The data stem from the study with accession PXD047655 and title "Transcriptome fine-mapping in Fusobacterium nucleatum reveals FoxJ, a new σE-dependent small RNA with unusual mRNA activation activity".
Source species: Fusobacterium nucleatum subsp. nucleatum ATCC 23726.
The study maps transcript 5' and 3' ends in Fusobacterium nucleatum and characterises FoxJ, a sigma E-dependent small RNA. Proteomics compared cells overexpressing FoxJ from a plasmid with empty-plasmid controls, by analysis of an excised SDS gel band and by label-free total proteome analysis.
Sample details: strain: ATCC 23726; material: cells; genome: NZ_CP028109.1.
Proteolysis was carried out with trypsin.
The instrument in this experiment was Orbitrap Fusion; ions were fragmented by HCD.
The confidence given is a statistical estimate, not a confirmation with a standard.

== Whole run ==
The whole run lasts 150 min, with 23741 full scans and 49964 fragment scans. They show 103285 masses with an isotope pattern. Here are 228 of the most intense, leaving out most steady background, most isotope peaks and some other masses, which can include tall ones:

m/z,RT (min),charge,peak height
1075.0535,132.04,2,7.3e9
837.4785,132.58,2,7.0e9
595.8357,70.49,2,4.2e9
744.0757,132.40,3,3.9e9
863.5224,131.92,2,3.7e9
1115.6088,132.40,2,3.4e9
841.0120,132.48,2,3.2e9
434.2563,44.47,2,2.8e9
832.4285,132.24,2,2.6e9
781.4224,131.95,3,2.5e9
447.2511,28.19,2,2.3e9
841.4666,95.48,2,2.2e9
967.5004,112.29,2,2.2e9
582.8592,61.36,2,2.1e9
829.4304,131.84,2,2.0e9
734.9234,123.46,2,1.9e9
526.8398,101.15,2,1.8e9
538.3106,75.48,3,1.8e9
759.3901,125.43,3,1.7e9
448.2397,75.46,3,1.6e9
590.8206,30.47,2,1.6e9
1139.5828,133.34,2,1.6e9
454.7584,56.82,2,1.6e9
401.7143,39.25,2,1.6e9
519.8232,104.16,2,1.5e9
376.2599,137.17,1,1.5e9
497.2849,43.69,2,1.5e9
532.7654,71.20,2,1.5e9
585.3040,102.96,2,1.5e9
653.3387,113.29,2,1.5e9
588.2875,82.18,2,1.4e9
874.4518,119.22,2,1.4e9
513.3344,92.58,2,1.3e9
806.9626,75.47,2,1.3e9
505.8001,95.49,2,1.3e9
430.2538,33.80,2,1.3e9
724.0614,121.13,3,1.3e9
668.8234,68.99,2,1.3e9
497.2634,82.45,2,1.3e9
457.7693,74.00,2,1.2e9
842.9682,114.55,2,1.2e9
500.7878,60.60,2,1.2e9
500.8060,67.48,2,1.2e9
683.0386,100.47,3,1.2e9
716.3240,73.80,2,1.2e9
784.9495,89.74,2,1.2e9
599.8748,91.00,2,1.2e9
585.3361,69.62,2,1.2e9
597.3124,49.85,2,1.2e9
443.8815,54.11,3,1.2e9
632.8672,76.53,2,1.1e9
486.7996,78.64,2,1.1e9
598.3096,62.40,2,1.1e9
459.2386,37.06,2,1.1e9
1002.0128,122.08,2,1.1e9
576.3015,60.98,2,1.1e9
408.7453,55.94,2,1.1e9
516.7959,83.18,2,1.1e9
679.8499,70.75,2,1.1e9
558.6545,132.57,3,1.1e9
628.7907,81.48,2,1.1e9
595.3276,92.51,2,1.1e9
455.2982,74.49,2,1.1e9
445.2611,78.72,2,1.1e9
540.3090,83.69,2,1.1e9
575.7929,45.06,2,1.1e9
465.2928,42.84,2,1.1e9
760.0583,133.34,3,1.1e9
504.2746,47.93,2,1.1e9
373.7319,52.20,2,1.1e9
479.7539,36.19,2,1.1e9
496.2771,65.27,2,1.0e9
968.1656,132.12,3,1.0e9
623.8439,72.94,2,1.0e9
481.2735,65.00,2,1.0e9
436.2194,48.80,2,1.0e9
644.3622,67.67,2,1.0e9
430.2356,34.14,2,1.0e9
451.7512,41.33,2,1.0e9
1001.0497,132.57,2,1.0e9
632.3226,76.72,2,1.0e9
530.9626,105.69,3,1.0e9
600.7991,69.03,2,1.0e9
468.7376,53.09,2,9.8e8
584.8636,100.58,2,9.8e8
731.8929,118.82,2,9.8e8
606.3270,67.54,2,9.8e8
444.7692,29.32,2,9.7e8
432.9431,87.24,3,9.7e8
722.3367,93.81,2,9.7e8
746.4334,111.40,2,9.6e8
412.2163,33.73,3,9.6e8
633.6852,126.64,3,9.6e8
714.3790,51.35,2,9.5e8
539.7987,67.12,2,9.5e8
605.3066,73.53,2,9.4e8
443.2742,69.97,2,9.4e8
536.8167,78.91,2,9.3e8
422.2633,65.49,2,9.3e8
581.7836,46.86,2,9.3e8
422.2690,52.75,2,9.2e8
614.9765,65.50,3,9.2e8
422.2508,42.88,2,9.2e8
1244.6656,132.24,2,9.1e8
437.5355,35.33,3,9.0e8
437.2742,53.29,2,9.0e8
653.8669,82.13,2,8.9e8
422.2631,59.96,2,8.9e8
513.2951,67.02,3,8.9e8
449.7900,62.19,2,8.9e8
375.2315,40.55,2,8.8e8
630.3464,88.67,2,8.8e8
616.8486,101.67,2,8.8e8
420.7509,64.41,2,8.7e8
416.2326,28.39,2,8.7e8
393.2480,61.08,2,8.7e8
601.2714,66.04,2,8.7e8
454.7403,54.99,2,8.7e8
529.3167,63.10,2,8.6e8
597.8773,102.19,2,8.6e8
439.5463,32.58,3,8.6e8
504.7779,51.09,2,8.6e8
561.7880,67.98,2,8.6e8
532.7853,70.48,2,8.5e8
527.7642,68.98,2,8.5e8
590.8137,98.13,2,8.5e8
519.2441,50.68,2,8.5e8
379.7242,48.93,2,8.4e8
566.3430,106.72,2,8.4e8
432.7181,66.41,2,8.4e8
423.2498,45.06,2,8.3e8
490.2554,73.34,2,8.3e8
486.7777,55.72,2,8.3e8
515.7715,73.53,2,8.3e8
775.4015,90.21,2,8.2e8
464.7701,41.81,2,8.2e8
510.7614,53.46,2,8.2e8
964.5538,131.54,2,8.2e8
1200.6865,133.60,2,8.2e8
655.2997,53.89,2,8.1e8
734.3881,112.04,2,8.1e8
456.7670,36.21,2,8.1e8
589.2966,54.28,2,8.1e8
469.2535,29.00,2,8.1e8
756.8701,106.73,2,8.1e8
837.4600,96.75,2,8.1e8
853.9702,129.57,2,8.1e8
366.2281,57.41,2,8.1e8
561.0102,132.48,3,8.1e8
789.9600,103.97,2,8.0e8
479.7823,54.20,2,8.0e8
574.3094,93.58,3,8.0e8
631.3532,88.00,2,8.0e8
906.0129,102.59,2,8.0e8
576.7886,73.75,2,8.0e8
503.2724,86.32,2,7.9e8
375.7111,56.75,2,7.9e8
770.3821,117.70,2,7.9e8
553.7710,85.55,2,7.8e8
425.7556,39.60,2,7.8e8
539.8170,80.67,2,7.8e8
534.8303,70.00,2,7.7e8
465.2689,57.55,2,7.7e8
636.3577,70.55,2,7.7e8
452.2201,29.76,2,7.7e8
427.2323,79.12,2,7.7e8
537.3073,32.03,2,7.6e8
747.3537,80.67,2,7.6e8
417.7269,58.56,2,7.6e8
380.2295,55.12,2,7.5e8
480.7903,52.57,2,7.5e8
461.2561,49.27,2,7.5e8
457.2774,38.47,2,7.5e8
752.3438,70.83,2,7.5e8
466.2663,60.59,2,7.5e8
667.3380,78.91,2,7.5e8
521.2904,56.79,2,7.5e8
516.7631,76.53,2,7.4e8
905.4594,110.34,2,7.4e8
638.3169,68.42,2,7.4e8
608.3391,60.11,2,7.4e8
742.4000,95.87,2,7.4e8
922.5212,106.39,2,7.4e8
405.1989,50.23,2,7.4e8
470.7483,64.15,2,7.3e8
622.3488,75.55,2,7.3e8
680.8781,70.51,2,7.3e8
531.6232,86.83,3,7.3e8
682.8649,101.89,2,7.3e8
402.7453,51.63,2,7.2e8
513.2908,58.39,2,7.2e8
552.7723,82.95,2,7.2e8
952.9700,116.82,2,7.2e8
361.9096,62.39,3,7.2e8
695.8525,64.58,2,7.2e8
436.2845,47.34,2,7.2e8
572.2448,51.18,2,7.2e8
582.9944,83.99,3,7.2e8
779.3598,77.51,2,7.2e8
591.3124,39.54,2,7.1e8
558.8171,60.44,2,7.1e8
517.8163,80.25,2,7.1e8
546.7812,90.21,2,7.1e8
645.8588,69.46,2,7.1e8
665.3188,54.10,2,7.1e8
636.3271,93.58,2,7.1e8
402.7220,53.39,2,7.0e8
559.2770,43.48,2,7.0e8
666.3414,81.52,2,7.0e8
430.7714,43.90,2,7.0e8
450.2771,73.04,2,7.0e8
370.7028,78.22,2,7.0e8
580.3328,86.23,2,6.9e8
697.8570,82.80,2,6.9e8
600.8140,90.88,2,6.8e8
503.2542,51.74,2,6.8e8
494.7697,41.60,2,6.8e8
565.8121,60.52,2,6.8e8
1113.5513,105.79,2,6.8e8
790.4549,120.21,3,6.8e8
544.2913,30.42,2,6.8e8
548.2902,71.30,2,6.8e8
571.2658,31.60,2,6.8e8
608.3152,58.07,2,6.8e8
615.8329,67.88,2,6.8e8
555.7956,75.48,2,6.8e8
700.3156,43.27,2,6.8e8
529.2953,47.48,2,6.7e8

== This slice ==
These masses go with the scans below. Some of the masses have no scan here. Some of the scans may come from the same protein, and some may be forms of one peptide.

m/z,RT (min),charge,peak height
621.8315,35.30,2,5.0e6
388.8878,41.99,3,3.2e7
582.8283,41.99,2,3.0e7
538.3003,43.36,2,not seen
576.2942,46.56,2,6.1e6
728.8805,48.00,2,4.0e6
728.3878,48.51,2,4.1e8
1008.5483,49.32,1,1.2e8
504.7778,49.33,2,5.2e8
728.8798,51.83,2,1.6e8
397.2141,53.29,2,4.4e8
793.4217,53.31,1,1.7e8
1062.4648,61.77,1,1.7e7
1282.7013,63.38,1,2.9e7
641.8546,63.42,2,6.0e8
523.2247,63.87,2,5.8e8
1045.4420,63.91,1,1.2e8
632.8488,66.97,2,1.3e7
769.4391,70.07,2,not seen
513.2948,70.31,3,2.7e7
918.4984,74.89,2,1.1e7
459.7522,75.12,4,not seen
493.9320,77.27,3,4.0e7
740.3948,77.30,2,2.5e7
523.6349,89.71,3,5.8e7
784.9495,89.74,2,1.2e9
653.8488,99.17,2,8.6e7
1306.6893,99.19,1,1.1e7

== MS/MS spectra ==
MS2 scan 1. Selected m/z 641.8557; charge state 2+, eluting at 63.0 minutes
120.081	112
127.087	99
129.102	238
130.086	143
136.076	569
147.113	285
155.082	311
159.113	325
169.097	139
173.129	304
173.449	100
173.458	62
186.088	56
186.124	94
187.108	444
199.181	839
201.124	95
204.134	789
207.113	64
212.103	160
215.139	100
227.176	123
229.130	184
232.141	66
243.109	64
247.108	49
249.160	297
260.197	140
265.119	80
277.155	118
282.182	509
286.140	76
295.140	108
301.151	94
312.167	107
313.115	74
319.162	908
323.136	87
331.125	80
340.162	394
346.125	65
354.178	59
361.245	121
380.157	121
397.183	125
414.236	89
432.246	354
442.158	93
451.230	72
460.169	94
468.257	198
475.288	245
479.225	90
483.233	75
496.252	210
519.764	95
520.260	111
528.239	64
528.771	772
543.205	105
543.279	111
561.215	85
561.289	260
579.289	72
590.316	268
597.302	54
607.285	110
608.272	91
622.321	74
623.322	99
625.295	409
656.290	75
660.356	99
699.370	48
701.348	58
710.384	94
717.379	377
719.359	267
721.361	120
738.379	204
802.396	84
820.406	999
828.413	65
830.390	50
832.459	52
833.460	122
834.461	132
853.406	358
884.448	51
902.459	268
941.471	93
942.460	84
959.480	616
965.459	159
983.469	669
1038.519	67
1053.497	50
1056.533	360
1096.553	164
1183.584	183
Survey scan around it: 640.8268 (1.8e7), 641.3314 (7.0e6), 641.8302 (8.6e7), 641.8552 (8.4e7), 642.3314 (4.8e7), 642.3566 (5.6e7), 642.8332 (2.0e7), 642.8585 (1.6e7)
Candidate sequences:
- LIPGGQGVEIN[+0.9840]GK, probability 99%
Labelled peaks:
- y3, 319.162
- a2, 199.181
- y2, 204.134
- y11++, 528.771
- y10, 959.480
- y2-NH3, 187.108
- PGGQ internal, 340.162
- y7, 717.379
- y11, 1056.533
- y4, 432.246
- y1, 147.113
- y9, 902.459
- y5, 561.289
- y1-H2O, 129.102
- PGGQGV internal, 496.252
- PGG internal, 212.103
- y1-NH3, 130.086
- PGGQG internal, 397.183
- b2, 227.176
- b9-H2O, 833.460
- y5-H2O, 543.279
- y11-NH3++, 520.260
- y6, 660.356
- y11-H2O++, 519.764
- y2-H2O, 186.124
- y3-H2O, 301.151
- y10-H2O, 941.471
- y4-H2O, 414.236
- y10-NH3, 942.460
- GVE internal, 286.140
- y11-H2O, 1038.519
- y8-NH3, 828.413
- GGQ internal, 243.109
- y9-H2O, 884.448
- y7-H2O, 699.370

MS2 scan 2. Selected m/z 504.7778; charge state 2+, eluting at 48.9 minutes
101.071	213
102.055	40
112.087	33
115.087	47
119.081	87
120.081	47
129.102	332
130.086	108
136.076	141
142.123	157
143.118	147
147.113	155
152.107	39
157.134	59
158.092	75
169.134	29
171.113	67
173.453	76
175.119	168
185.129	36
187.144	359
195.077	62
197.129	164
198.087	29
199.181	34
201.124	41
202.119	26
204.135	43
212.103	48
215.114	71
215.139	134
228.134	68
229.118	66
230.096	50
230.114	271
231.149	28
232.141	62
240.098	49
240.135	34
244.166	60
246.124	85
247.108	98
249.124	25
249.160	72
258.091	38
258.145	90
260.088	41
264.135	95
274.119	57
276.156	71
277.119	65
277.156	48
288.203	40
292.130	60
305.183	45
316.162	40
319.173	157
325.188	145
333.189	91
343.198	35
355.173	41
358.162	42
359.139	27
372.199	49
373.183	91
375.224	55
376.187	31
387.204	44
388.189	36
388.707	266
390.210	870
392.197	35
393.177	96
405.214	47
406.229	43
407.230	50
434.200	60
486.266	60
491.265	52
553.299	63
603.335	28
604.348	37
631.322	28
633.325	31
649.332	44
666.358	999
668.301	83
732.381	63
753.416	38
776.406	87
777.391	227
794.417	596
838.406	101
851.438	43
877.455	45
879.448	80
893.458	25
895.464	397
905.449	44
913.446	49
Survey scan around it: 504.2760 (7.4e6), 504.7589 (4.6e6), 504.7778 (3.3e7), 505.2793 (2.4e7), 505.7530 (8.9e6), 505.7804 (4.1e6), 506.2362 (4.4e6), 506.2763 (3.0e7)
Candidate sequences:
- ITQYLGTGR, probability 99%
Labelled peaks:
- y6, 666.358
- y4, 390.210
- y7, 794.417
- y8, 895.464
- a2, 187.144
- TQ internal, 230.114
- y7-H2O++, 388.707
- y7-NH3, 777.391
- Q immonium, 101.071
- y1, 175.119
- b2-H2O, 197.129
- LG-CO internal, 143.118
- b3-H2O, 325.188
- Y immonium, 136.076
- b2, 215.139
- TQY internal, 393.177
- QY-CO internal, 264.135
- y4-NH3, 373.183
- y3, 333.189
- y7-H2O, 776.406
- y1-NH3, 158.092
- YL-CO internal, 249.160
- y2-NH3, 215.114
- LG internal, 171.113
- y2, 232.141
- y5-NH3, 486.266
- QY internal, 292.130
- y4-H2O, 372.199
- YL internal, 277.156
- TQ-H2O internal, 212.103
- QYL internal, 405.214
- y8-H2O, 877.455
- y6-NH3, 649.332
- y3-NH3, 316.162
- b3, 343.198
- R-NH3 immonium, 112.087
- TQ-CO internal, 202.119

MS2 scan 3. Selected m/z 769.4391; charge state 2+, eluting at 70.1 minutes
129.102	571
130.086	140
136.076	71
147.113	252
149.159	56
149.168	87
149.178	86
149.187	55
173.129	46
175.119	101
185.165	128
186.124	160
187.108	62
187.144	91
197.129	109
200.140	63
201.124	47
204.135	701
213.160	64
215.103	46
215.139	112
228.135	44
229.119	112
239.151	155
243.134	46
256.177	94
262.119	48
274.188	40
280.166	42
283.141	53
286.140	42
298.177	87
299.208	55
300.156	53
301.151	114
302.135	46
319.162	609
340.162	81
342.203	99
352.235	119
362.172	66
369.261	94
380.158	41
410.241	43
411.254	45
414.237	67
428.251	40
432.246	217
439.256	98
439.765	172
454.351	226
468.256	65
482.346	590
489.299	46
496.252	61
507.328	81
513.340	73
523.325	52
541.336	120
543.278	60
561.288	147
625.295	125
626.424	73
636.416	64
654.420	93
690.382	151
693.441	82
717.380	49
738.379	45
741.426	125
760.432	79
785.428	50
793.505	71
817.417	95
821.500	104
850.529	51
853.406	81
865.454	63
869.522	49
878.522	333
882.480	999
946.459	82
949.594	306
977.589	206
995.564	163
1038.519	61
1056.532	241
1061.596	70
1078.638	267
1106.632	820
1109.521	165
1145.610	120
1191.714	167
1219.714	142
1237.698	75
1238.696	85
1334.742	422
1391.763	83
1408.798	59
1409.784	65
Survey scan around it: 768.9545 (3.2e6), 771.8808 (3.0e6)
Compared with scan 1, this peptide measures about 255.17 Da heavier. The peaks in common include scan 1's y1, y2, y3, y4, y5, y7 and y11. Moved by the same mass: that scan's b2 to 482.346 (b4 here).
Candidate sequences:
- VRLIPGGQGVEIN[+0.9840]GK, probability 99%
Labelled peaks:
- b11, 1106.632
- y2, 204.135
- y3, 319.162
- b4, 482.346
- y1-H2O, 129.102
- b13, 1334.742
- b9, 878.522
- a10, 949.594
- a11, 1078.638
- y1, 147.113
- y11, 1056.532
- a4, 454.351
- y4, 432.246
- b10, 977.589
- b9++, 439.765
- a12, 1191.714
- y2-H2O, 186.124
- b2-NH3, 239.151
- y5, 561.288
- b12, 1219.714
- y1-NH3, 130.086
- b3-NH3, 352.235
- y3-H2O, 301.151
- EI-CO internal, 215.139
- VE internal, 229.119
- b8, 821.500
- VEI internal, 342.203
- b2, 256.177
- b3, 369.261
- b14, 1391.763
- b7, 693.441
- PGGQ internal, 340.162
- precursor-H2O++, 760.432
- a8, 793.505
- y4-H2O, 414.237
- b6, 636.416
- y2-NH3, 187.108
- PGGQGV internal, 496.252
- y11-H2O, 1038.519
- y5-H2O, 543.278
- a9, 850.529
- y7, 717.380
- VE-CO internal, 201.124
- y3-NH3, 302.135
- b10++, 489.299
- EI internal, 243.134
- b8++, 411.254
- GVE internal, 286.140

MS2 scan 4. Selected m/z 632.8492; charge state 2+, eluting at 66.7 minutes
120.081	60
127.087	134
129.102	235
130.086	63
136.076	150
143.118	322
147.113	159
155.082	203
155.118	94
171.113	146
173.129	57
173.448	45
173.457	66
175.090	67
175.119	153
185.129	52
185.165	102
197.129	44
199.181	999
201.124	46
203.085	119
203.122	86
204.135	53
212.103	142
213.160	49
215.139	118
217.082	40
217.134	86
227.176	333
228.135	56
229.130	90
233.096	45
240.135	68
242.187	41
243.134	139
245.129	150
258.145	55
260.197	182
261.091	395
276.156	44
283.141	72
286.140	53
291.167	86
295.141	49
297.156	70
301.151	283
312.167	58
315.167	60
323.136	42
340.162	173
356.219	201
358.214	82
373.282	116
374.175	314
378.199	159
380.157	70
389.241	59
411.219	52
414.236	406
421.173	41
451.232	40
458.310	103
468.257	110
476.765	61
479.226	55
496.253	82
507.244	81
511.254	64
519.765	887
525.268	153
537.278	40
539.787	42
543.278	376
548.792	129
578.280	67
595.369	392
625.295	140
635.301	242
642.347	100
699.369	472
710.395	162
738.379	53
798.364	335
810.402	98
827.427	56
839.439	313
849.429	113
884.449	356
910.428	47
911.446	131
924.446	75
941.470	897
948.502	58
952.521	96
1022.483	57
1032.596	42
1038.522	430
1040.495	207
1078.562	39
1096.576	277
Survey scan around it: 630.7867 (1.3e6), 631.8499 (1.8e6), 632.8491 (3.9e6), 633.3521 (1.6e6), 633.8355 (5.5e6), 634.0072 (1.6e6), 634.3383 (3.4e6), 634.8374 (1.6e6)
Relative to scan 1, the neutral mass is about 18.01 Da lighter. Shared peaks include that scan's b2, y1 and y2. Moved by the same mass: scan 1's y3 to 301.151, y4 to 414.236, y5 to 543.278, y6 to 642.347, y7 to 699.369.
Candidate sequences:
- LIPGGQGVEIN[-17.0265]GK, probability 75%
Labelled peaks:
- a2, 199.181
- y10, 941.470
- y11++, 519.765
- y7, 699.369
- y11, 1038.522
- y4, 414.236
- y5, 543.278
- y9, 884.449
- b2, 227.176
- y3, 301.151
- y1-H2O, 129.102
- PG internal, 155.082
- PGGQ internal, 340.162
- y1, 147.113
- y5-H2O, 525.268
- PGG internal, 212.103
- EI internal, 243.134
- PG-CO internal, 127.087
- EI-CO internal, 215.139
- y6, 642.347
- y8-NH3, 810.402
- PGGQGV internal, 496.253
- y10-NH3, 924.446
- y3-H2O, 283.141
- y11-NH3++, 511.254
- y1-NH3, 130.086
- y8, 827.427
- GVE internal, 286.140
- y2, 204.135

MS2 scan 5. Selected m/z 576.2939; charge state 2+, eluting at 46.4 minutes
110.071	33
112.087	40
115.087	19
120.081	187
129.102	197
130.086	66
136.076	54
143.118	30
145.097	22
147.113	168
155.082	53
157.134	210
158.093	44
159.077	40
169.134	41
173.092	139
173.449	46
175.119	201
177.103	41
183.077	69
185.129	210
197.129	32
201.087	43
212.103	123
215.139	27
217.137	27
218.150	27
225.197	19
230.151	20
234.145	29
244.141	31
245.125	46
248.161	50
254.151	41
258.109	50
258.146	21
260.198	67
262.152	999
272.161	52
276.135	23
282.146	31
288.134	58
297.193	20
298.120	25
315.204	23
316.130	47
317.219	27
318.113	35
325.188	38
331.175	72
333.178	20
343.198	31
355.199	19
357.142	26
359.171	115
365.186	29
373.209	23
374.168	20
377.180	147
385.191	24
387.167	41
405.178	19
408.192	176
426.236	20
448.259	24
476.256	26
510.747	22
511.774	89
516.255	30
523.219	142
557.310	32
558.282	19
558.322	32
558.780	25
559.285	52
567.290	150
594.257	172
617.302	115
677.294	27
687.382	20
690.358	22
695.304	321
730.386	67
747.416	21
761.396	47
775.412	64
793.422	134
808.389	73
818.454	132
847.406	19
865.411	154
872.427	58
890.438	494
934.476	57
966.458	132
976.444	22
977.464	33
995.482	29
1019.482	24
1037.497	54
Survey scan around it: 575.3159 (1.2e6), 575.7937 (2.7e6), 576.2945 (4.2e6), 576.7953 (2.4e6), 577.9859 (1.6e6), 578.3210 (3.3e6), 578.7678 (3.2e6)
Candidate sequences:
- EAGFLTRDSR, probability 99%
Labelled peaks:
- y2, 262.152
- b8, 890.438
- y1, 175.119
- F immonium, 120.081
- precursor-H2O++, 567.290
- y3, 377.180
- a2, 173.092
- y5-NH3, 617.302
- y3-H2O, 359.171
- y9++, 511.774
- b2-H2O, 183.077
- y6-NH3, 730.386
- b7, 775.412
- b8-H2O, 872.427
- y8-NH3, 934.476
- b3, 258.109
- y2-NH3, 245.125
- y1-NH3, 158.093
- b2, 201.087
- b4-H2O, 387.167
- R-NH3 immonium, 112.087
- b9, 977.464
- LT-H2O internal, 197.129
- y2-H2O, 244.141
- y4-NH3, 516.255
- LT internal, 215.139
- y8++, 476.256
- AGF internal, 276.135
- y6, 747.416
- b4, 405.178
Likely interfering peptide: IATGLTADC[+57.0215]TK, charge 2, m/z 575.79; its peaks: y1 147.113, b2 185.129, y2 248.161, b4 343.198, y3 408.192, y4 523.219, y5 594.257, y6 695.304, y7 808.389, y8 865.411, y9 966.458, y10 1037.497

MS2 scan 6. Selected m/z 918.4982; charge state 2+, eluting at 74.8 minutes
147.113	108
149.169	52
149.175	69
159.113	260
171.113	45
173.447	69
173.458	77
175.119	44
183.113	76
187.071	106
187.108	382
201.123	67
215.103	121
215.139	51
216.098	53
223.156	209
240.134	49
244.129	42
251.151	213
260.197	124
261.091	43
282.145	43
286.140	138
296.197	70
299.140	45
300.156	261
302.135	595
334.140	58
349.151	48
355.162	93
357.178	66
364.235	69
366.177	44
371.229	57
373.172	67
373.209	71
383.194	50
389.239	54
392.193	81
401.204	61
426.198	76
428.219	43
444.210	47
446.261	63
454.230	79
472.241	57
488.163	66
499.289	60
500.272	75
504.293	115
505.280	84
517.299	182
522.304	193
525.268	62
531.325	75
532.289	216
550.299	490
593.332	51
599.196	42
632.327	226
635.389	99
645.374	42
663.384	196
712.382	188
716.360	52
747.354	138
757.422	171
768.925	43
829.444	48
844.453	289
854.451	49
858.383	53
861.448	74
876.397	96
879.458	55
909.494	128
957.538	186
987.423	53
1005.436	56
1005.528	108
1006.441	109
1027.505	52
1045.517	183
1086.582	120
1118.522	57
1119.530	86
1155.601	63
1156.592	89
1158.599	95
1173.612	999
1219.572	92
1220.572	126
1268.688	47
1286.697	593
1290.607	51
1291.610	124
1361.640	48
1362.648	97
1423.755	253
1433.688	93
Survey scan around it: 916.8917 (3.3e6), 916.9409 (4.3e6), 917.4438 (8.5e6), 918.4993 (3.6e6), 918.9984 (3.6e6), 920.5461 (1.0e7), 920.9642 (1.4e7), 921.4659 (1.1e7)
Candidate sequences:
- EGLLHISEISPERVEK, probability 99%
Labelled peaks:
- y10, 1173.612
- y11, 1286.697
- b5, 550.299
- y7, 844.453
- b3, 300.156
- y12, 1423.755
- b5-H2O, 532.289
- LH internal, 251.151
- LH-CO internal, 223.156
- b6, 663.384
- a5, 522.304
- y12++, 712.382
- y8, 957.538
- y6, 757.422
- precursor-H2O++, 909.494
- y9, 1086.582
- y1, 147.113
- b2, 187.071
- a6, 635.389
- y10-NH3, 1156.592
- IS-H2O internal, 183.113
- y4, 531.325
- b8-H2O, 861.448
- LLH internal, 364.235
- IS internal, 201.123
- y10-H2O, 1155.601
- b8, 879.458
- y11-H2O, 1268.688
- GL internal, 171.113
- y13++, 768.925
- b3-H2O, 282.145
- b6-H2O, 645.374
Likely interfering peptide: SVDVAAATLEEDDQELK, charge 2, m/z 916.94; its peaks: b2 187.108, y2 260.197, b3 302.135, y3 389.239, b4 401.204, b5 472.241, y4 517.299, y5 632.327, y6 747.354, y7 876.397, y8 1005.436, y9 1118.522, y10 1219.572, y11 1290.607, y12 1361.640

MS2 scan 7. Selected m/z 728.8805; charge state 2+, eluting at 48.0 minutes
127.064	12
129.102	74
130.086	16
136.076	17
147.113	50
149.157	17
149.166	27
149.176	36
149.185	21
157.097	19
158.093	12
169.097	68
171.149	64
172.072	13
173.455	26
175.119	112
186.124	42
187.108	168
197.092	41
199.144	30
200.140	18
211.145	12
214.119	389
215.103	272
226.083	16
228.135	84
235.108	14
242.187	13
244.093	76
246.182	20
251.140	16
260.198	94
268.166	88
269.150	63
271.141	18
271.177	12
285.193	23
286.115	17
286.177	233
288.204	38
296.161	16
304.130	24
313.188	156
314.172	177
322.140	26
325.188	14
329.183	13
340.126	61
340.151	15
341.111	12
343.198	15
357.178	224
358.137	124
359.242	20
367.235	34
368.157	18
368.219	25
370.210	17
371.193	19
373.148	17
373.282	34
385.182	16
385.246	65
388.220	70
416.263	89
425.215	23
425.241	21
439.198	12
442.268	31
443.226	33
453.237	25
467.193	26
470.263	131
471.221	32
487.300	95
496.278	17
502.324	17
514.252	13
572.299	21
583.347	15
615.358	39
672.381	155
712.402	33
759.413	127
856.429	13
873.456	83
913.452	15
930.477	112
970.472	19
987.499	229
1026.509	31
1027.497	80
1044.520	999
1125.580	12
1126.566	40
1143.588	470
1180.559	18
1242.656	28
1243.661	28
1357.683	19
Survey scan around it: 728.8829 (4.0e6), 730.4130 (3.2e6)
Candidate sequences:
- VN[+0.9840]VVGGGNSGQAGAIR, probability 90%
Labelled peaks:
- y12, 1044.520
- y13, 1143.588
- VGG internal, 214.119
- b2, 215.103
- a3, 286.177
- y11, 987.499
- b3, 314.172
- a2, 187.108
- VVGG internal, 313.188
- y7, 672.381
- b5, 470.263
- y8, 759.413
- y1, 175.119
- y10, 930.477
- y5, 487.300
- y4, 416.263
- y9, 873.456
- y12-NH3, 1027.497
- VG-CO internal, 129.102
- VV-CO internal, 171.149
- b2-H2O, 197.092
- y13-NH3, 1126.566
- y6, 615.358
- y2, 288.204
- a5, 442.268
- y12-H2O, 1026.509
- VV internal, 199.144
- y14 M+1, 1243.661
- y14, 1242.656
- b5-NH3, 453.237
- y13++, 572.299
- y3, 359.242
- VG internal, 157.097
- y15, 1357.683
- N[+0.9840]VVG internal, 371.193
- VGGG internal, 271.141
- GGGN internal, 286.115
- b3-H2O, 296.161
- y10-NH3, 913.452
- y12-NH3++, 514.252
- GN internal, 172.072
- y9-NH3, 856.429
- y2-NH3, 271.177
- y1-NH3, 158.093
- y13-H2O, 1125.580

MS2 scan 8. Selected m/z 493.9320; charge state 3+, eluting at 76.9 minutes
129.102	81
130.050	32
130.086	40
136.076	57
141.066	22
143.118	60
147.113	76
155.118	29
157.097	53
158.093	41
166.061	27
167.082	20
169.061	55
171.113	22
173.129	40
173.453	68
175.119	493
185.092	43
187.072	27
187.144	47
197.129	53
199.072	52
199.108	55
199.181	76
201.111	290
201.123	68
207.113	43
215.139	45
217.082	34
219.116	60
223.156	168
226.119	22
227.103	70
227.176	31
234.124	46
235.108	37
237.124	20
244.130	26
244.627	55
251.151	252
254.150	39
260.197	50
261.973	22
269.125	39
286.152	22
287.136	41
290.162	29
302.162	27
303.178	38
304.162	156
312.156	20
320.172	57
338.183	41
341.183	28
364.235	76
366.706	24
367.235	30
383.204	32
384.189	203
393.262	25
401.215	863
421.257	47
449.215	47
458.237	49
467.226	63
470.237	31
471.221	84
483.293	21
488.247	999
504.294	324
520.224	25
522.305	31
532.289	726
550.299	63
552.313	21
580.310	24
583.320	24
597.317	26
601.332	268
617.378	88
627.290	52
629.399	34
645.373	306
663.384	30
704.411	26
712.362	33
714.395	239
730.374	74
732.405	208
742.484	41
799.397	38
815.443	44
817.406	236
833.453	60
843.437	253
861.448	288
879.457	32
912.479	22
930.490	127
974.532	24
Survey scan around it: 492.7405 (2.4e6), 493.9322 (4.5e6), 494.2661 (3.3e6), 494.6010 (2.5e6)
Against scan 6, this peptide measures about 356.21 Da lighter. Shared peaks include that scan's b2, b5, b6 and b8. Shifted by that mass: that scan's y4 to 175.119 (y1 here), y6 to 401.215 (y3 here), y7 to 488.247 (y4 here), y8 to 601.332 (y5 here), y9 to 730.374 (y6 here).
Candidate sequences:
- EGLLHISEISPER, probability 99%
Labelled peaks:
- y4, 488.247
- y3, 401.215
- b5-H2O, 532.289
- y1, 175.119
- b6-H2O, 645.373
- y3++, 201.111
- b8-H2O, 861.448
- y5, 601.332
- LH internal, 251.151
- y7, 817.406
- b7-H2O, 732.405
- y3-NH3, 384.189
- LH-CO internal, 223.156
- y2, 304.162
- y8, 930.490
- y4-NH3, 471.221
- LL-CO internal, 199.181
- LLH internal, 364.235
- y6, 730.374
- PE internal, 227.103
- IS internal, 201.123
- HISE internal, 467.226
- b5, 550.299
- GL-CO internal, 143.118
- HIS-H2O internal, 320.172
- b2-H2O, 169.061
- y4++, 244.627
- PE-CO internal, 199.108
- SP-CO internal, 157.097
- SE-H2O internal, 199.072
- GLLH internal, 421.257
- SP internal, 185.092
- y2-NH3, 287.136
- y1-NH3, 158.093
- HIS internal, 338.183
- IS-CO internal, 173.129
- y7-H2O, 799.397
- SE internal, 217.082
- y6-H2O, 712.362
- y3-H2O, 383.204
- b8, 879.457
- y4-H2O, 470.237
- a5, 522.305
- LL internal, 227.176
- b6, 663.384
- b2, 187.072
- y5-H2O, 583.320
- b9-H2O, 974.532
- b7-H2O++, 366.706
- GL internal, 171.113
- y2-H2O, 286.152
- y8-H2O, 912.479
- SP-H2O internal, 167.082

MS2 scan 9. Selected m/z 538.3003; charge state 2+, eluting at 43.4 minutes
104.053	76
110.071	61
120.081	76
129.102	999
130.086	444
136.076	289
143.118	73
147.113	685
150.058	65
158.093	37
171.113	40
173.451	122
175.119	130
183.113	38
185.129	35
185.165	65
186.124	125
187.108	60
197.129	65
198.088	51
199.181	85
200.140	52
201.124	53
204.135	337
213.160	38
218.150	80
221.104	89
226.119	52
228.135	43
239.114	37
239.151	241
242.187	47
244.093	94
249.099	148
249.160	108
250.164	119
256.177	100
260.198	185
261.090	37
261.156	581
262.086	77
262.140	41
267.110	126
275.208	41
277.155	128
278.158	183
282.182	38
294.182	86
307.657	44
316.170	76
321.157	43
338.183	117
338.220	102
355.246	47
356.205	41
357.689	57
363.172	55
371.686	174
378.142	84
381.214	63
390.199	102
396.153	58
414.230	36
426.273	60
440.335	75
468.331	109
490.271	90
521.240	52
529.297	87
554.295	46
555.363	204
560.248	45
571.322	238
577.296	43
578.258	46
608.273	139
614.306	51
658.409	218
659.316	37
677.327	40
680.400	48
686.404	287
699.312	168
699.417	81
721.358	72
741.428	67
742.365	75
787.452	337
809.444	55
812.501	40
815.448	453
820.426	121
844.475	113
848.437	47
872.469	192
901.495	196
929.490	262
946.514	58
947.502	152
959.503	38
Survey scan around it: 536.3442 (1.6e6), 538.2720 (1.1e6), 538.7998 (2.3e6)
Candidate sequences:
- VRVISMEGGK, probability 99%
Labelled peaks:
- y1-H2O, 129.102
- y1, 147.113
- y3, 261.156
- b7, 815.448
- y1-NH3, 130.086
- y2, 204.135
- a7, 787.452
- b6, 686.404
- b9, 929.490
- b2-NH3, 239.151
- a6, 658.409
- b5, 555.363
- a9, 901.495
- b8, 872.469
- y6, 608.273
- y2-H2O, 186.124
- y8, 820.426
- a8, 844.475
- b4, 468.331
- y4, 390.199
- b3-NH3, 338.220
- b2, 256.177
- EGG internal, 244.093
- precursor-H2O++, 529.297
- M immonium, 104.053
- a4, 440.335
- y7, 721.358
- y2-NH3, 187.108
- y5, 521.240
- b3, 355.246
- y9-NH3, 959.503

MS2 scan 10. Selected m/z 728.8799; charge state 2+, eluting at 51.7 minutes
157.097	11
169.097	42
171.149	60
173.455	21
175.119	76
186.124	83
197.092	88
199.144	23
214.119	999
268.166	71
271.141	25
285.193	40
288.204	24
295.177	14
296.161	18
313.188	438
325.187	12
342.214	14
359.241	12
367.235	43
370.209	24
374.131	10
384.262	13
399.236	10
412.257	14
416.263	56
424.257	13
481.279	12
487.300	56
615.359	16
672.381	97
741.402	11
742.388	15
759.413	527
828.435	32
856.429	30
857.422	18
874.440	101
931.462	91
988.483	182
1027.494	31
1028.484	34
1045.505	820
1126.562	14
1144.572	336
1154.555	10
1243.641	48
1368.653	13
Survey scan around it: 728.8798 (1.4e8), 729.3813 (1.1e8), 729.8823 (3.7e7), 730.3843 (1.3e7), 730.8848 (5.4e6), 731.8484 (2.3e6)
The same precursor as scan 7, but 4 min later. A modification may sit on another residue here, which would move the fragments between the two sites. Recurring here: scan 7's y1, y2, y3, y4, y5, y6, y7 and y8.
Candidate sequences:
- VNVVGGGN[+0.9840]SGQAGAIR, probability 99%
Labelled peaks:
- b2, 214.119
- y12, 1045.505
- y8, 759.413
- b3, 313.188
- y13, 1144.572
- y11, 988.483
- y9, 874.440
- y7, 672.381
- y10, 931.462
- b2-NH3, 197.092
- a2, 186.124
- y1, 175.119
- VV-CO internal, 171.149
- y4, 416.263
- y5, 487.300
- y14, 1243.641
- a3, 285.193
- y12-NH3, 1028.484
- y12-H2O, 1027.494
- y9-H2O, 856.429
- VGGG internal, 271.141
- NVVG internal, 370.209
- y2, 288.204
- VV internal, 199.144
- b3-NH3, 296.161
- y6, 615.359
- y8-NH3, 742.388
- y13-H2O, 1126.562
- b3-H2O, 295.177
- y3-NH3, 342.214
- b4, 412.257
- a4, 384.262
- y3, 359.241
- y8-H2O, 741.402
- VG internal, 157.097
- y4-NH3, 399.236

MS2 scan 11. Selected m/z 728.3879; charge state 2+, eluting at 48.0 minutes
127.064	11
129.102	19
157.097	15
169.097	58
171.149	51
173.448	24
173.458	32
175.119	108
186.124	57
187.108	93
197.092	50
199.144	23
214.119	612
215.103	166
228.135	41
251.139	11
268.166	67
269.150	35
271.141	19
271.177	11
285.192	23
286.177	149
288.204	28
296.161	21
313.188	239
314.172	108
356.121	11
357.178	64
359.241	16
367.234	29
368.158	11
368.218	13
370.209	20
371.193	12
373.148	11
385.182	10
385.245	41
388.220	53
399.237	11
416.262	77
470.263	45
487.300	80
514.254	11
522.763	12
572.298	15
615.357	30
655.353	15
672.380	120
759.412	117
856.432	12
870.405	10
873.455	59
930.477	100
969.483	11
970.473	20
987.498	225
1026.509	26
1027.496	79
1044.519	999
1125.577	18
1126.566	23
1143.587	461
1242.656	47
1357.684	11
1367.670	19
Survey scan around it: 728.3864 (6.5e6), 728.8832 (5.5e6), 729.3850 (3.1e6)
Compared with scan 10, the neutral mass is about 0.98 Da lighter. The peaks in common include that scan's y1, y2, y3, y4, y5, y6, y7 and y8. Moved by the same mass: scan 10's y9 to 873.455, y10 to 930.477, y11 to 987.498, y12 to 1044.519, y13 to 1143.587.
Candidate sequences:
- VNVVGGGNSGQAGAIR, probability 99%
Labelled peaks:
- y12, 1044.519
- b2, 214.119
- y13, 1143.587
- b3, 313.188
- y11, 987.498
- y7, 672.380
- y8, 759.412
- y1, 175.119
- y10, 930.477
- y5, 487.300
- y12-NH3, 1027.496
- y4, 416.262
- y9, 873.455
- a2, 186.124
- VV-CO internal, 171.149
- b2-NH3, 197.092
- y14, 1242.656
- y6, 615.357
- y2, 288.204
- y12-H2O, 1026.509
- y13-NH3, 1126.566
- a3, 285.192
- VV internal, 199.144
- b3-NH3, 296.161
- NVVG internal, 370.209
- y11-NH3, 970.473
- VG-CO internal, 129.102
- VGGG internal, 271.141
- y13-H2O, 1125.577
- y3, 359.241
- y7-NH3, 655.353
- VG internal, 157.097
- y13++, 572.298
- y12++, 522.763
- y9-NH3, 856.432
- y4-NH3, 399.237
- y12-NH3++, 514.254
- y2-NH3, 271.177
- b11, 969.483

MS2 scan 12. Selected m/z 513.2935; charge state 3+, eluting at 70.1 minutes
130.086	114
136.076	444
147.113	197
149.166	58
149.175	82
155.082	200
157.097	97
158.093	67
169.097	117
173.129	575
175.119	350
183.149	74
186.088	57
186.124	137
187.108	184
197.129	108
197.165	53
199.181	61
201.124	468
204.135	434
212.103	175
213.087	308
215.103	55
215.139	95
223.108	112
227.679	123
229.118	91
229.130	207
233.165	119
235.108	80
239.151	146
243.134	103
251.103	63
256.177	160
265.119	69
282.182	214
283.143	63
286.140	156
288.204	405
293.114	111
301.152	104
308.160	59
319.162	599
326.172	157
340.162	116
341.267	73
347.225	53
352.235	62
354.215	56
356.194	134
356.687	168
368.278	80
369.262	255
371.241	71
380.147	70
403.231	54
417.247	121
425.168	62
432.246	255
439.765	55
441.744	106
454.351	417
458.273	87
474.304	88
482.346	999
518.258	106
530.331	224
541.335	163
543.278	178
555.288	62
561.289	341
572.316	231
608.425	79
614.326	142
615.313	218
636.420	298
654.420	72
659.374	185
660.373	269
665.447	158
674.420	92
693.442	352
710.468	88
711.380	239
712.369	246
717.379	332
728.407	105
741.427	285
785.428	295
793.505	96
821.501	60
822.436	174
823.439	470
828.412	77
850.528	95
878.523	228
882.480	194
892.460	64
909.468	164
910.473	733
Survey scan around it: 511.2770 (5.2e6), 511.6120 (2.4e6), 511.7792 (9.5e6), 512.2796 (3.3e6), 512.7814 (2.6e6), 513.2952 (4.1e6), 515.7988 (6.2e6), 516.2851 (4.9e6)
The same neutral mass as scan 3, in a different charge state and at about the same time. Recurring here: scan 3's b9, b9++, y1, y2, y3, y4, y5 and y7.
Candidate sequences:
- VRLIPGGQGVEIN[+0.9840]GK, probability 99%
Labelled peaks:
- b4, 482.346
- y3, 319.162
- y2, 204.135
- a4, 454.351
- b7, 693.442
- y5, 561.289
- y7, 717.379
- b6, 636.420
- b3, 369.262
- y4, 432.246
- b9, 878.523
- y1, 147.113
- y2-NH3, 187.108
- y5-H2O, 543.278
- PGG internal, 212.103
- b2, 256.177
- a7, 665.447
- GVE internal, 286.140
- b2-NH3, 239.151
- y2-H2O, 186.124
- b4-NH3++, 233.165
- PGGQ internal, 340.162
- y1-NH3, 130.086
- y3-H2O, 301.152
- a8, 793.505
- a9, 850.528
- a6, 608.425
- y8-NH3, 828.412
- a3, 341.267
- b3-NH3, 352.235
- b8, 821.501
- b9++, 439.765
- b7++, 347.225

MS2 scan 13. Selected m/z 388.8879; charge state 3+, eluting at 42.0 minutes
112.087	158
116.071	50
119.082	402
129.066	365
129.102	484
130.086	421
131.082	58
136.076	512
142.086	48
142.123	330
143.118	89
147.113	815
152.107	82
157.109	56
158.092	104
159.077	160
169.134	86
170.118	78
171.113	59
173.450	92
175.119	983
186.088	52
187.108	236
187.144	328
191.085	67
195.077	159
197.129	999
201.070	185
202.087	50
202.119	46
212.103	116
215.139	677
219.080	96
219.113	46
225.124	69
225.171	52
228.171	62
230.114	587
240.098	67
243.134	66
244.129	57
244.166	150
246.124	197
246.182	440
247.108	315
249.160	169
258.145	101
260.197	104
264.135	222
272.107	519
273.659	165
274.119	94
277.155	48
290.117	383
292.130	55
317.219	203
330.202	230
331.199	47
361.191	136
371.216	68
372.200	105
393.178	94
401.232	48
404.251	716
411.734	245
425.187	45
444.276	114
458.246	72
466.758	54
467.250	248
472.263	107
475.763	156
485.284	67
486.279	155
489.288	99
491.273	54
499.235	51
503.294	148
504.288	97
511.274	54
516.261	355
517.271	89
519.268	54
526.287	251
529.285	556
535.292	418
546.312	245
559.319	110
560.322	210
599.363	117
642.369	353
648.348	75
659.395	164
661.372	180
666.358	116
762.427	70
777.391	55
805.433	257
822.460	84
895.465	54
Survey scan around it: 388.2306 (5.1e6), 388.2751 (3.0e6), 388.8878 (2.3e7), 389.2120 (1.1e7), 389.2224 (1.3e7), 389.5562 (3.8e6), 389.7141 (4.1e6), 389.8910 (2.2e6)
Against scan 2, the neutral mass is about 156.10 Da heavier. Recurring here: scan 2's b2 and y1. Moved by the same mass: scan 2's y3 to 489.288 (y4 here), y4 to 546.312 (y5 here), y6 to 822.460 (y7 here).
Candidate sequences:
- ITQYLGTGRR, probability 99%
Labelled peaks:
- b2-H2O, 197.129
- y1, 175.119
- b2, 215.139
- y5-NH3, 529.285
- Y immonium, 136.076
- y6-NH3, 642.369
- a2, 187.144
- y7-NH3, 805.433
- y9++, 526.287
- y8-NH3++, 467.250
- y7++, 411.734
- y5, 546.312
- y6++, 330.202
- y5++, 273.659
- y6, 659.395
- R-NH3 immonium, 112.087
- y8++, 475.763
- y4-NH3, 472.263
- GTGR internal, 372.200
- y1-NH3, 158.092
- y4, 489.288
- TQY internal, 393.178
- y7, 822.460
- y3-NH3, 371.216
- y1-H2O, 157.109
- y8-H2O++, 466.758

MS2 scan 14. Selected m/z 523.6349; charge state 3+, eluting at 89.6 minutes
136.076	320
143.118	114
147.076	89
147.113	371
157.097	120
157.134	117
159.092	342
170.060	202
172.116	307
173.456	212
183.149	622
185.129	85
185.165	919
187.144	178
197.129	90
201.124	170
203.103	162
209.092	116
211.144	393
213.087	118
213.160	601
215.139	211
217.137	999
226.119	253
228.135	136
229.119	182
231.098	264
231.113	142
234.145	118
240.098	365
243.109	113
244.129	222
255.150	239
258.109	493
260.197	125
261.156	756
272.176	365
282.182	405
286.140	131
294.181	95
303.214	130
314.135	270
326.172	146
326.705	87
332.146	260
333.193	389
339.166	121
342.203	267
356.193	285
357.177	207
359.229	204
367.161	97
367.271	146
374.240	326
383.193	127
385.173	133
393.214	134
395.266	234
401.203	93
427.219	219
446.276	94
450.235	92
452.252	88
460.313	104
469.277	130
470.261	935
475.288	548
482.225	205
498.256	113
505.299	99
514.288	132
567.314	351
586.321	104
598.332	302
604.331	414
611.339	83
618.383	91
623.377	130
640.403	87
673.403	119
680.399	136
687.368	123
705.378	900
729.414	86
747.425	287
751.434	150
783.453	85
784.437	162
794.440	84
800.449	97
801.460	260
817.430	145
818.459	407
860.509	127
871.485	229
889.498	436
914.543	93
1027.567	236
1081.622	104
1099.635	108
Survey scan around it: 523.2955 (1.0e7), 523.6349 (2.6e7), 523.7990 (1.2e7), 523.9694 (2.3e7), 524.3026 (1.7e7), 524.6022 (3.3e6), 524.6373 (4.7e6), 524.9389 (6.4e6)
Candidate sequences:
- IVEQPLALTETLNK, probability 99%
Labelled peaks:
- b4, 470.261
- a2, 185.165
- y6, 705.378
- y2, 261.156
- b2, 213.160
- y4, 475.288
- y8, 889.498
- y5, 604.331
- y7, 818.459
- PLA internal, 282.182
- y1, 147.113
- b5, 567.314
- y3, 374.240
- TET-H2O internal, 314.135
- b3, 342.203
- TET internal, 332.146
- PLAL internal, 395.266
- y8-H2O, 871.485
- y2-NH3, 244.129
- VEQ internal, 357.177
- b7, 751.434
- b6, 680.399
- y6-H2O, 687.368
- VEQ-H2O internal, 339.166
- y10, 1099.635
- y10-H2O, 1081.622
- y5-H2O, 586.321
- y7-H2O, 800.449
- b4-H2O, 452.252
Likely interfering peptide: WIEISALSK, charge 2, m/z 523.80; its peaks: y2 234.145, y5 505.299, y6 618.383, y7 747.425, y8 860.509

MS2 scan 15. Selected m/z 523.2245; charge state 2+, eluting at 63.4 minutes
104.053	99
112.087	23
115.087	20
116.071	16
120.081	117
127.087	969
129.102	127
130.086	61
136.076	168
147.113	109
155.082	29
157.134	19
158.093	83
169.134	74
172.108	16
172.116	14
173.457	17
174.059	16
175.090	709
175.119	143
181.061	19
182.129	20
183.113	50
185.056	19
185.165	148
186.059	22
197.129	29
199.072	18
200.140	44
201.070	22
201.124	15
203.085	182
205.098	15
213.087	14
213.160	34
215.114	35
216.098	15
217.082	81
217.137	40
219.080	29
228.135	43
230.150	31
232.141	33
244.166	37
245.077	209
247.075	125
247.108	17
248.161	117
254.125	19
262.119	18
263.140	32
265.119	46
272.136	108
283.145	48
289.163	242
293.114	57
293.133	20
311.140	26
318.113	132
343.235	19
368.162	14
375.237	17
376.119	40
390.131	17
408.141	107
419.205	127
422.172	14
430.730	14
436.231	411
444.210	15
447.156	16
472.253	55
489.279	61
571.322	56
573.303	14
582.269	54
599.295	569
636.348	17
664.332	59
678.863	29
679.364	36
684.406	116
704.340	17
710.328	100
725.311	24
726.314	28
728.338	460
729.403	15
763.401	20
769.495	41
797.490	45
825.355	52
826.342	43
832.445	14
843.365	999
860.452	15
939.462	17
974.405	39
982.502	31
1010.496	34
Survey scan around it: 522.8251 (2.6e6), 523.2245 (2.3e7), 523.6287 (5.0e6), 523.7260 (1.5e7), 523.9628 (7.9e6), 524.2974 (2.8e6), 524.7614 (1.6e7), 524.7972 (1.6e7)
Candidate sequences:
- AMDEYFGGR, probability 99%
Labelled peaks:
- y7, 843.365
- a2, 175.090
- y5, 599.295
- y6, 728.338
- y4, 436.231
- y3, 289.163
- DE internal, 245.077
- b2, 203.085
- Y immonium, 136.076
- y1, 175.119
- b3, 318.113
- y4-NH3, 419.205
- MD internal, 247.075
- F immonium, 120.081
- y3-NH3, 272.136
- DEY internal, 408.141
- y6-H2O, 710.328
- M immonium, 104.053
- y1-NH3, 158.093
- DE-CO internal, 217.082
- EY internal, 293.114
- y5-NH3, 582.269
- y7-H2O, 825.355
- YF-CO internal, 283.145
- EY-CO internal, 265.119
- y7-NH3, 826.342
- MDE internal, 376.119
- y8, 974.405
- y2-NH3, 215.114
- y2, 232.141
- MD-CO internal, 219.080
- YF internal, 311.140
- R-NH3 immonium, 112.087
- FGG internal, 262.119
- DEY-H2O internal, 390.131
- b4, 447.156
- FG internal, 205.098
- YFG internal, 368.162

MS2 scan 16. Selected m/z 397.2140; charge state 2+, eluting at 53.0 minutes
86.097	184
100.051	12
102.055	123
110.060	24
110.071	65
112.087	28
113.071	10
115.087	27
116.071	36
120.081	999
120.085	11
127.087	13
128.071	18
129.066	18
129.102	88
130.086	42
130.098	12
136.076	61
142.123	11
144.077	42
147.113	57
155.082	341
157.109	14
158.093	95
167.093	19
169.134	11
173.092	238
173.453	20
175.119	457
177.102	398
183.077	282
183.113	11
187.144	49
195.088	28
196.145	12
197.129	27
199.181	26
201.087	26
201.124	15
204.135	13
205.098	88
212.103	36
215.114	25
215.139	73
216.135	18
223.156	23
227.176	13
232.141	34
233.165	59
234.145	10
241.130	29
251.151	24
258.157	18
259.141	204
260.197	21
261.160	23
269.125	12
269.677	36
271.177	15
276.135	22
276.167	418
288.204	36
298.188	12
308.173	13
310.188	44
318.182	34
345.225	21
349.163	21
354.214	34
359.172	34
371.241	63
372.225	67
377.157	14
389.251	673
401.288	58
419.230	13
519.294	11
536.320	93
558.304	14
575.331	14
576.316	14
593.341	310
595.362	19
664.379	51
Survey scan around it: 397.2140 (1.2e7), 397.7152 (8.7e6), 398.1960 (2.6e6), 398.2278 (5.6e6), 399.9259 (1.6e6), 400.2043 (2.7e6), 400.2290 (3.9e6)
Against scan 5, the neutral mass is about 358.16 Da lighter. The peaks in common include scan 5's b2 and y1. Moved by the same mass: scan 5's y6 to 389.251 (y3 here).
Candidate sequences:
- EAGFLTR, probability 99%
Labelled peaks:
- F immonium, 120.081
- y3, 389.251
- y1, 175.119
- y2, 276.167
- GF-CO internal, 177.102
- y5, 593.341
- b2-H2O, 183.077
- a2, 173.092
- y2-NH3, 259.141
- L/I immonium, 86.097
- a1, 102.055
- y1-NH3, 158.093
- y4, 536.320
- GF internal, 205.098
- LT internal, 215.139
- y3-NH3, 372.225
- y3-H2O, 371.241
- FL-CO internal, 233.165
- y6, 664.379
- LT-CO internal, 187.144
- GFL internal, 318.182
- R-NH3 immonium, 112.087
- LT-H2O internal, 197.129
- b2, 201.087
- FL internal, 261.160
- AGF internal, 276.135
- AG internal, 129.066
- y2-H2O, 258.157
- y1-H2O, 157.109
- y5-H2O, 575.331
- y5-NH3, 576.316
- GFLT internal, 419.230
- y4-NH3, 519.294

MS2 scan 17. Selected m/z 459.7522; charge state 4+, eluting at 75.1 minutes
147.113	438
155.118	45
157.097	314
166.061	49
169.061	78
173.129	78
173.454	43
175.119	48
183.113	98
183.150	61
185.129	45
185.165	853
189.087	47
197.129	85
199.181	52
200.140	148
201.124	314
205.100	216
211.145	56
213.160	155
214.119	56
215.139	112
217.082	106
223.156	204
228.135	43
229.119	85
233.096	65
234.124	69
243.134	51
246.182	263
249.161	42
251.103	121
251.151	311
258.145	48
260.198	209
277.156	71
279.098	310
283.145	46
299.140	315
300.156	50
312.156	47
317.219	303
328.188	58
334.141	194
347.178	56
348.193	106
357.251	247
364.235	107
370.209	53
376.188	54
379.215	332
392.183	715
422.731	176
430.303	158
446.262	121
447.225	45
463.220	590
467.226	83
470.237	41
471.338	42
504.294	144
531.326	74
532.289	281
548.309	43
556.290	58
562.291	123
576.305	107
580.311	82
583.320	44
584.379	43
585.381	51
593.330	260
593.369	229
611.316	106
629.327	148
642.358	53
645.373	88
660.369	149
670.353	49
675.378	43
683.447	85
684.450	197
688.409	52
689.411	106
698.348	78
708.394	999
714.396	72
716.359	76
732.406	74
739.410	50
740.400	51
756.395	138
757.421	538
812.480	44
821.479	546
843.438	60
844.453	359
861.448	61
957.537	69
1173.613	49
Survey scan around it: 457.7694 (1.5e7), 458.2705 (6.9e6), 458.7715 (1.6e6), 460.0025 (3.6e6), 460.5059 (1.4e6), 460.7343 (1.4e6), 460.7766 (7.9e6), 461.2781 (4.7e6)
The same neutral mass as scan 6, at another charge and at about the same time. Shared peaks include scan 6's b3, y1, y4, y6, y7, y8 and y10.
Candidate sequences:
- EGLLHISEISPERVEK, probability 99%
Labelled peaks:
- y6, 757.421
- y1, 147.113
- y7, 844.453
- y6++, 379.215
- b5-H2O, 532.289
- y7++, 422.731
- y5, 660.369
- LLH internal, 364.235
- PERVE internal, 611.316
- b6-H2O, 645.373
- HISE internal, 467.226
- b2-H2O, 169.061
- y4, 531.326
- b7-H2O, 732.406
- y8, 957.537
- b8-H2O, 861.448
- y5-H2O, 642.358
- y6-H2O++, 370.209
- y6-NH3, 740.400
- y6-H2O, 739.410
- b3, 300.156
- y10, 1173.613
- y2-H2O, 258.145
- SPER internal, 470.237

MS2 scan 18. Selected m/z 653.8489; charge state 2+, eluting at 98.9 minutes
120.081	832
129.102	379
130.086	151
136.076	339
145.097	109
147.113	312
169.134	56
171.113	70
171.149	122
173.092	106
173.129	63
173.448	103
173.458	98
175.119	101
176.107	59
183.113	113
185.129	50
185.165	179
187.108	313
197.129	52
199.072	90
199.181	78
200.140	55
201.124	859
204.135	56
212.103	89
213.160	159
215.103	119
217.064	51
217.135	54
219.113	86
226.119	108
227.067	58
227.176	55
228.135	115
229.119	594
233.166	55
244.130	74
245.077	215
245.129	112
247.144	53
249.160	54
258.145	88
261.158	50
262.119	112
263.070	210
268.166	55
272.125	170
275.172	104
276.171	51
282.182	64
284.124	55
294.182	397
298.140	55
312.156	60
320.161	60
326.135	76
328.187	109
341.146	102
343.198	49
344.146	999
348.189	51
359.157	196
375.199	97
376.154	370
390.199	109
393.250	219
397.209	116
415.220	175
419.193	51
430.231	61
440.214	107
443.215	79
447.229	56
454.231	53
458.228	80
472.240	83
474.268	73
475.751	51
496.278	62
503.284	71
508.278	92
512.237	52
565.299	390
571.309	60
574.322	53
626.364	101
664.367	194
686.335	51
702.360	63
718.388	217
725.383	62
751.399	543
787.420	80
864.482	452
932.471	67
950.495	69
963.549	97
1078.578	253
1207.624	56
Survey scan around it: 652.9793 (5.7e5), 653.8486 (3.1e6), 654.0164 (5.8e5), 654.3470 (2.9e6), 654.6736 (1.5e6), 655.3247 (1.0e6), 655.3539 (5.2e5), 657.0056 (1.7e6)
Candidate sequences:
- VEDVLSVGDVFK, probability 99%
Labelled peaks:
- b3, 344.146
- a2, 201.124
- F immonium, 120.081
- b2, 229.119
- y7, 751.399
- y8, 864.482
- y2, 294.182
- y5, 565.299
- y1-H2O, 129.102
- SV internal, 187.108
- y1, 147.113
- y10, 1078.578
- y3, 393.250
- ED internal, 245.077
- SVGD internal, 359.157
- y6, 664.367
- VL-CO internal, 185.165
- a4, 415.220
- VGD internal, 272.125
- VL internal, 213.160
- y1-NH3, 130.086
- DV internal, 215.103
- DVL internal, 328.187
- SVG-H2O internal, 226.119
- y9, 963.549
- y4, 508.278
- b4, 443.215
- b3-H2O, 326.135
- SVG internal, 244.130
- ED-H2O internal, 227.067
- y11, 1207.624
- VF internal, 247.144
- y2-H2O, 276.171
- GDVF internal, 419.193

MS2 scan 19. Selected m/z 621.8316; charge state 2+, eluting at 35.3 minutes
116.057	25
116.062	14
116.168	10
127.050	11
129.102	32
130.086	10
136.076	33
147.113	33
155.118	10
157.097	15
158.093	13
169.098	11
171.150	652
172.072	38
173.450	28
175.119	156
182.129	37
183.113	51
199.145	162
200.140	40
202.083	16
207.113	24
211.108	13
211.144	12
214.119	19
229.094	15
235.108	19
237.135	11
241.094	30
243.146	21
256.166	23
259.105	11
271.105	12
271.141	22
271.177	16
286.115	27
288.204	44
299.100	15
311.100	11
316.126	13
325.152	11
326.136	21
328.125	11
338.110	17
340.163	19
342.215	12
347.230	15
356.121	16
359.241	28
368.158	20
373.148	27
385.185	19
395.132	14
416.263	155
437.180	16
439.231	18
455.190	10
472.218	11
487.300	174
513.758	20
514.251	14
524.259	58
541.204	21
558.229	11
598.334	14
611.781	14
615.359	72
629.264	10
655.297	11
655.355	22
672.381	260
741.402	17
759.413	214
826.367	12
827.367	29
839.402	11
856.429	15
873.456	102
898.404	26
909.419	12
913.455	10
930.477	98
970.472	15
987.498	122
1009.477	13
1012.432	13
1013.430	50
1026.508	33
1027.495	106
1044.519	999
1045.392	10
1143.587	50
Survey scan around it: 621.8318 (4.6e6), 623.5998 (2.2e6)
Compared with scan 11, the neutral mass is about 213.11 Da lighter. Recurring here: scan 11's y6, y7, y8, y9, y10, y11, y12 and y13.
Candidate sequences:
- VVGGGNSGQAGAIR, probability 99%
Labelled peaks:
- y12, 1044.519
- a2, 171.150
- y7, 672.381
- y8, 759.413
- y5, 487.300
- b2, 199.145
- y1, 175.119
- y4, 416.263
- y11, 987.498
- y12-NH3, 1027.495
- y9, 873.456
- y10, 930.477
- y6, 615.359
- y13, 1143.587
- y2, 288.204
- GN internal, 172.072
- y12-H2O, 1026.508
- VG-CO internal, 129.102
- GNS-H2O internal, 241.094
- y3, 359.241
- GGGN internal, 286.115
- b3, 256.166
- VGGG internal, 271.141
- y7-NH3, 655.355
- y12-H2O++, 513.758
- VGG internal, 214.119
- y8-H2O, 741.402
- NS internal, 202.083
- y2-NH3, 271.177
- VG internal, 157.097
- y9-NH3, 856.429
- GGN internal, 229.094
- y11-NH3, 970.472
- y6-NH3, 598.334
- y12-NH3++, 514.251
- y1-NH3, 158.093
- GGNS internal, 316.126
- y3-NH3, 342.215
- GNS internal, 259.105
- y10-NH3, 913.455

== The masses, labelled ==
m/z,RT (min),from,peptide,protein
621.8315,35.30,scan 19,VVGGGNSGQAGAIR,rpsI
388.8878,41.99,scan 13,ITQYLGTGRR,rpsI
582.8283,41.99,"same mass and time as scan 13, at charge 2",ITQYLGTGRR,rpsI
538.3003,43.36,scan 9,VRVISMEGGK,pnp
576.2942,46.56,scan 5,EAGFLTRDSR,rpsI
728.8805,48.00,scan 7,VN[+0.9840]VVGGGNSGQAGAIR,rpsI
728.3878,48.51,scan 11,VNVVGGGNSGQAGAIR,rpsI
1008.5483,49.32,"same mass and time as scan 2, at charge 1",ITQYLGTGR,rpsI
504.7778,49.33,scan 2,ITQYLGTGR,rpsI
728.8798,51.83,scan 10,VNVVGGGN[+0.9840]SGQAGAIR,rpsI
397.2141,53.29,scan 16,EAGFLTR,rpsI
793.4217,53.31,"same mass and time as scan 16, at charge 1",EAGFLTR,rpsI
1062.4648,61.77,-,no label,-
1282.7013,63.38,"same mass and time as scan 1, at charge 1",LIPGGQGVEIN[+0.9840]GK,rpsI
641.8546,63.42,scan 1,LIPGGQGVEIN[+0.9840]GK,rpsI
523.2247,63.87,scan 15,AMDEYFGGR,rpsI
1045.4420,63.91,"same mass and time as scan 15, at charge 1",AMDEYFGGR,rpsI
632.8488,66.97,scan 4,LIPGGQGVEIN[-17.0265]GK (uncertain),"rpsI, if the peptide is right"
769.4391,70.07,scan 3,VRLIPGGQGVEIN[+0.9840]GK,rpsI
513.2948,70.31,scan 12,VRLIPGGQGVEIN[+0.9840]GK,rpsI
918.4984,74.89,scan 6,EGLLHISEISPERVEK,pnp
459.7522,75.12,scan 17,EGLLHISEISPERVEK,pnp
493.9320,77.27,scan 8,EGLLHISEISPER,pnp
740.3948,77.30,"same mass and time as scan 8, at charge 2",EGLLHISEISPER,pnp
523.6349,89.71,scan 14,IVEQPLALTETLNK,rpsI
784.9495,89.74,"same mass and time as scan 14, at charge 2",IVEQPLALTETLNK,rpsI
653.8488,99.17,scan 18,VEDVLSVGDVFK,pnp
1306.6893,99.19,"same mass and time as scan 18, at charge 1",VEDVLSVGDVFK,pnp

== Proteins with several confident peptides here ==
- Scans 1, 2, 3, 5, 7, 10, 11, 12, 13, 14, 15, 16 and 19: 10 peptides of Small ribosomal subunit protein uS9 (rpsI, Q8RGG8). These scans cover residues 5-14, 21-44, 50-63, 68-83 and 103-112 of its 133 residues. Scan 4 may belong here too.
- Scans 6, 8, 9, 17 and 18: 4 peptides of Polyribonucleotide nucleotidyltransferase (pnp, Q8RIA1). These scans cover residues 658-695 of its 703 residues.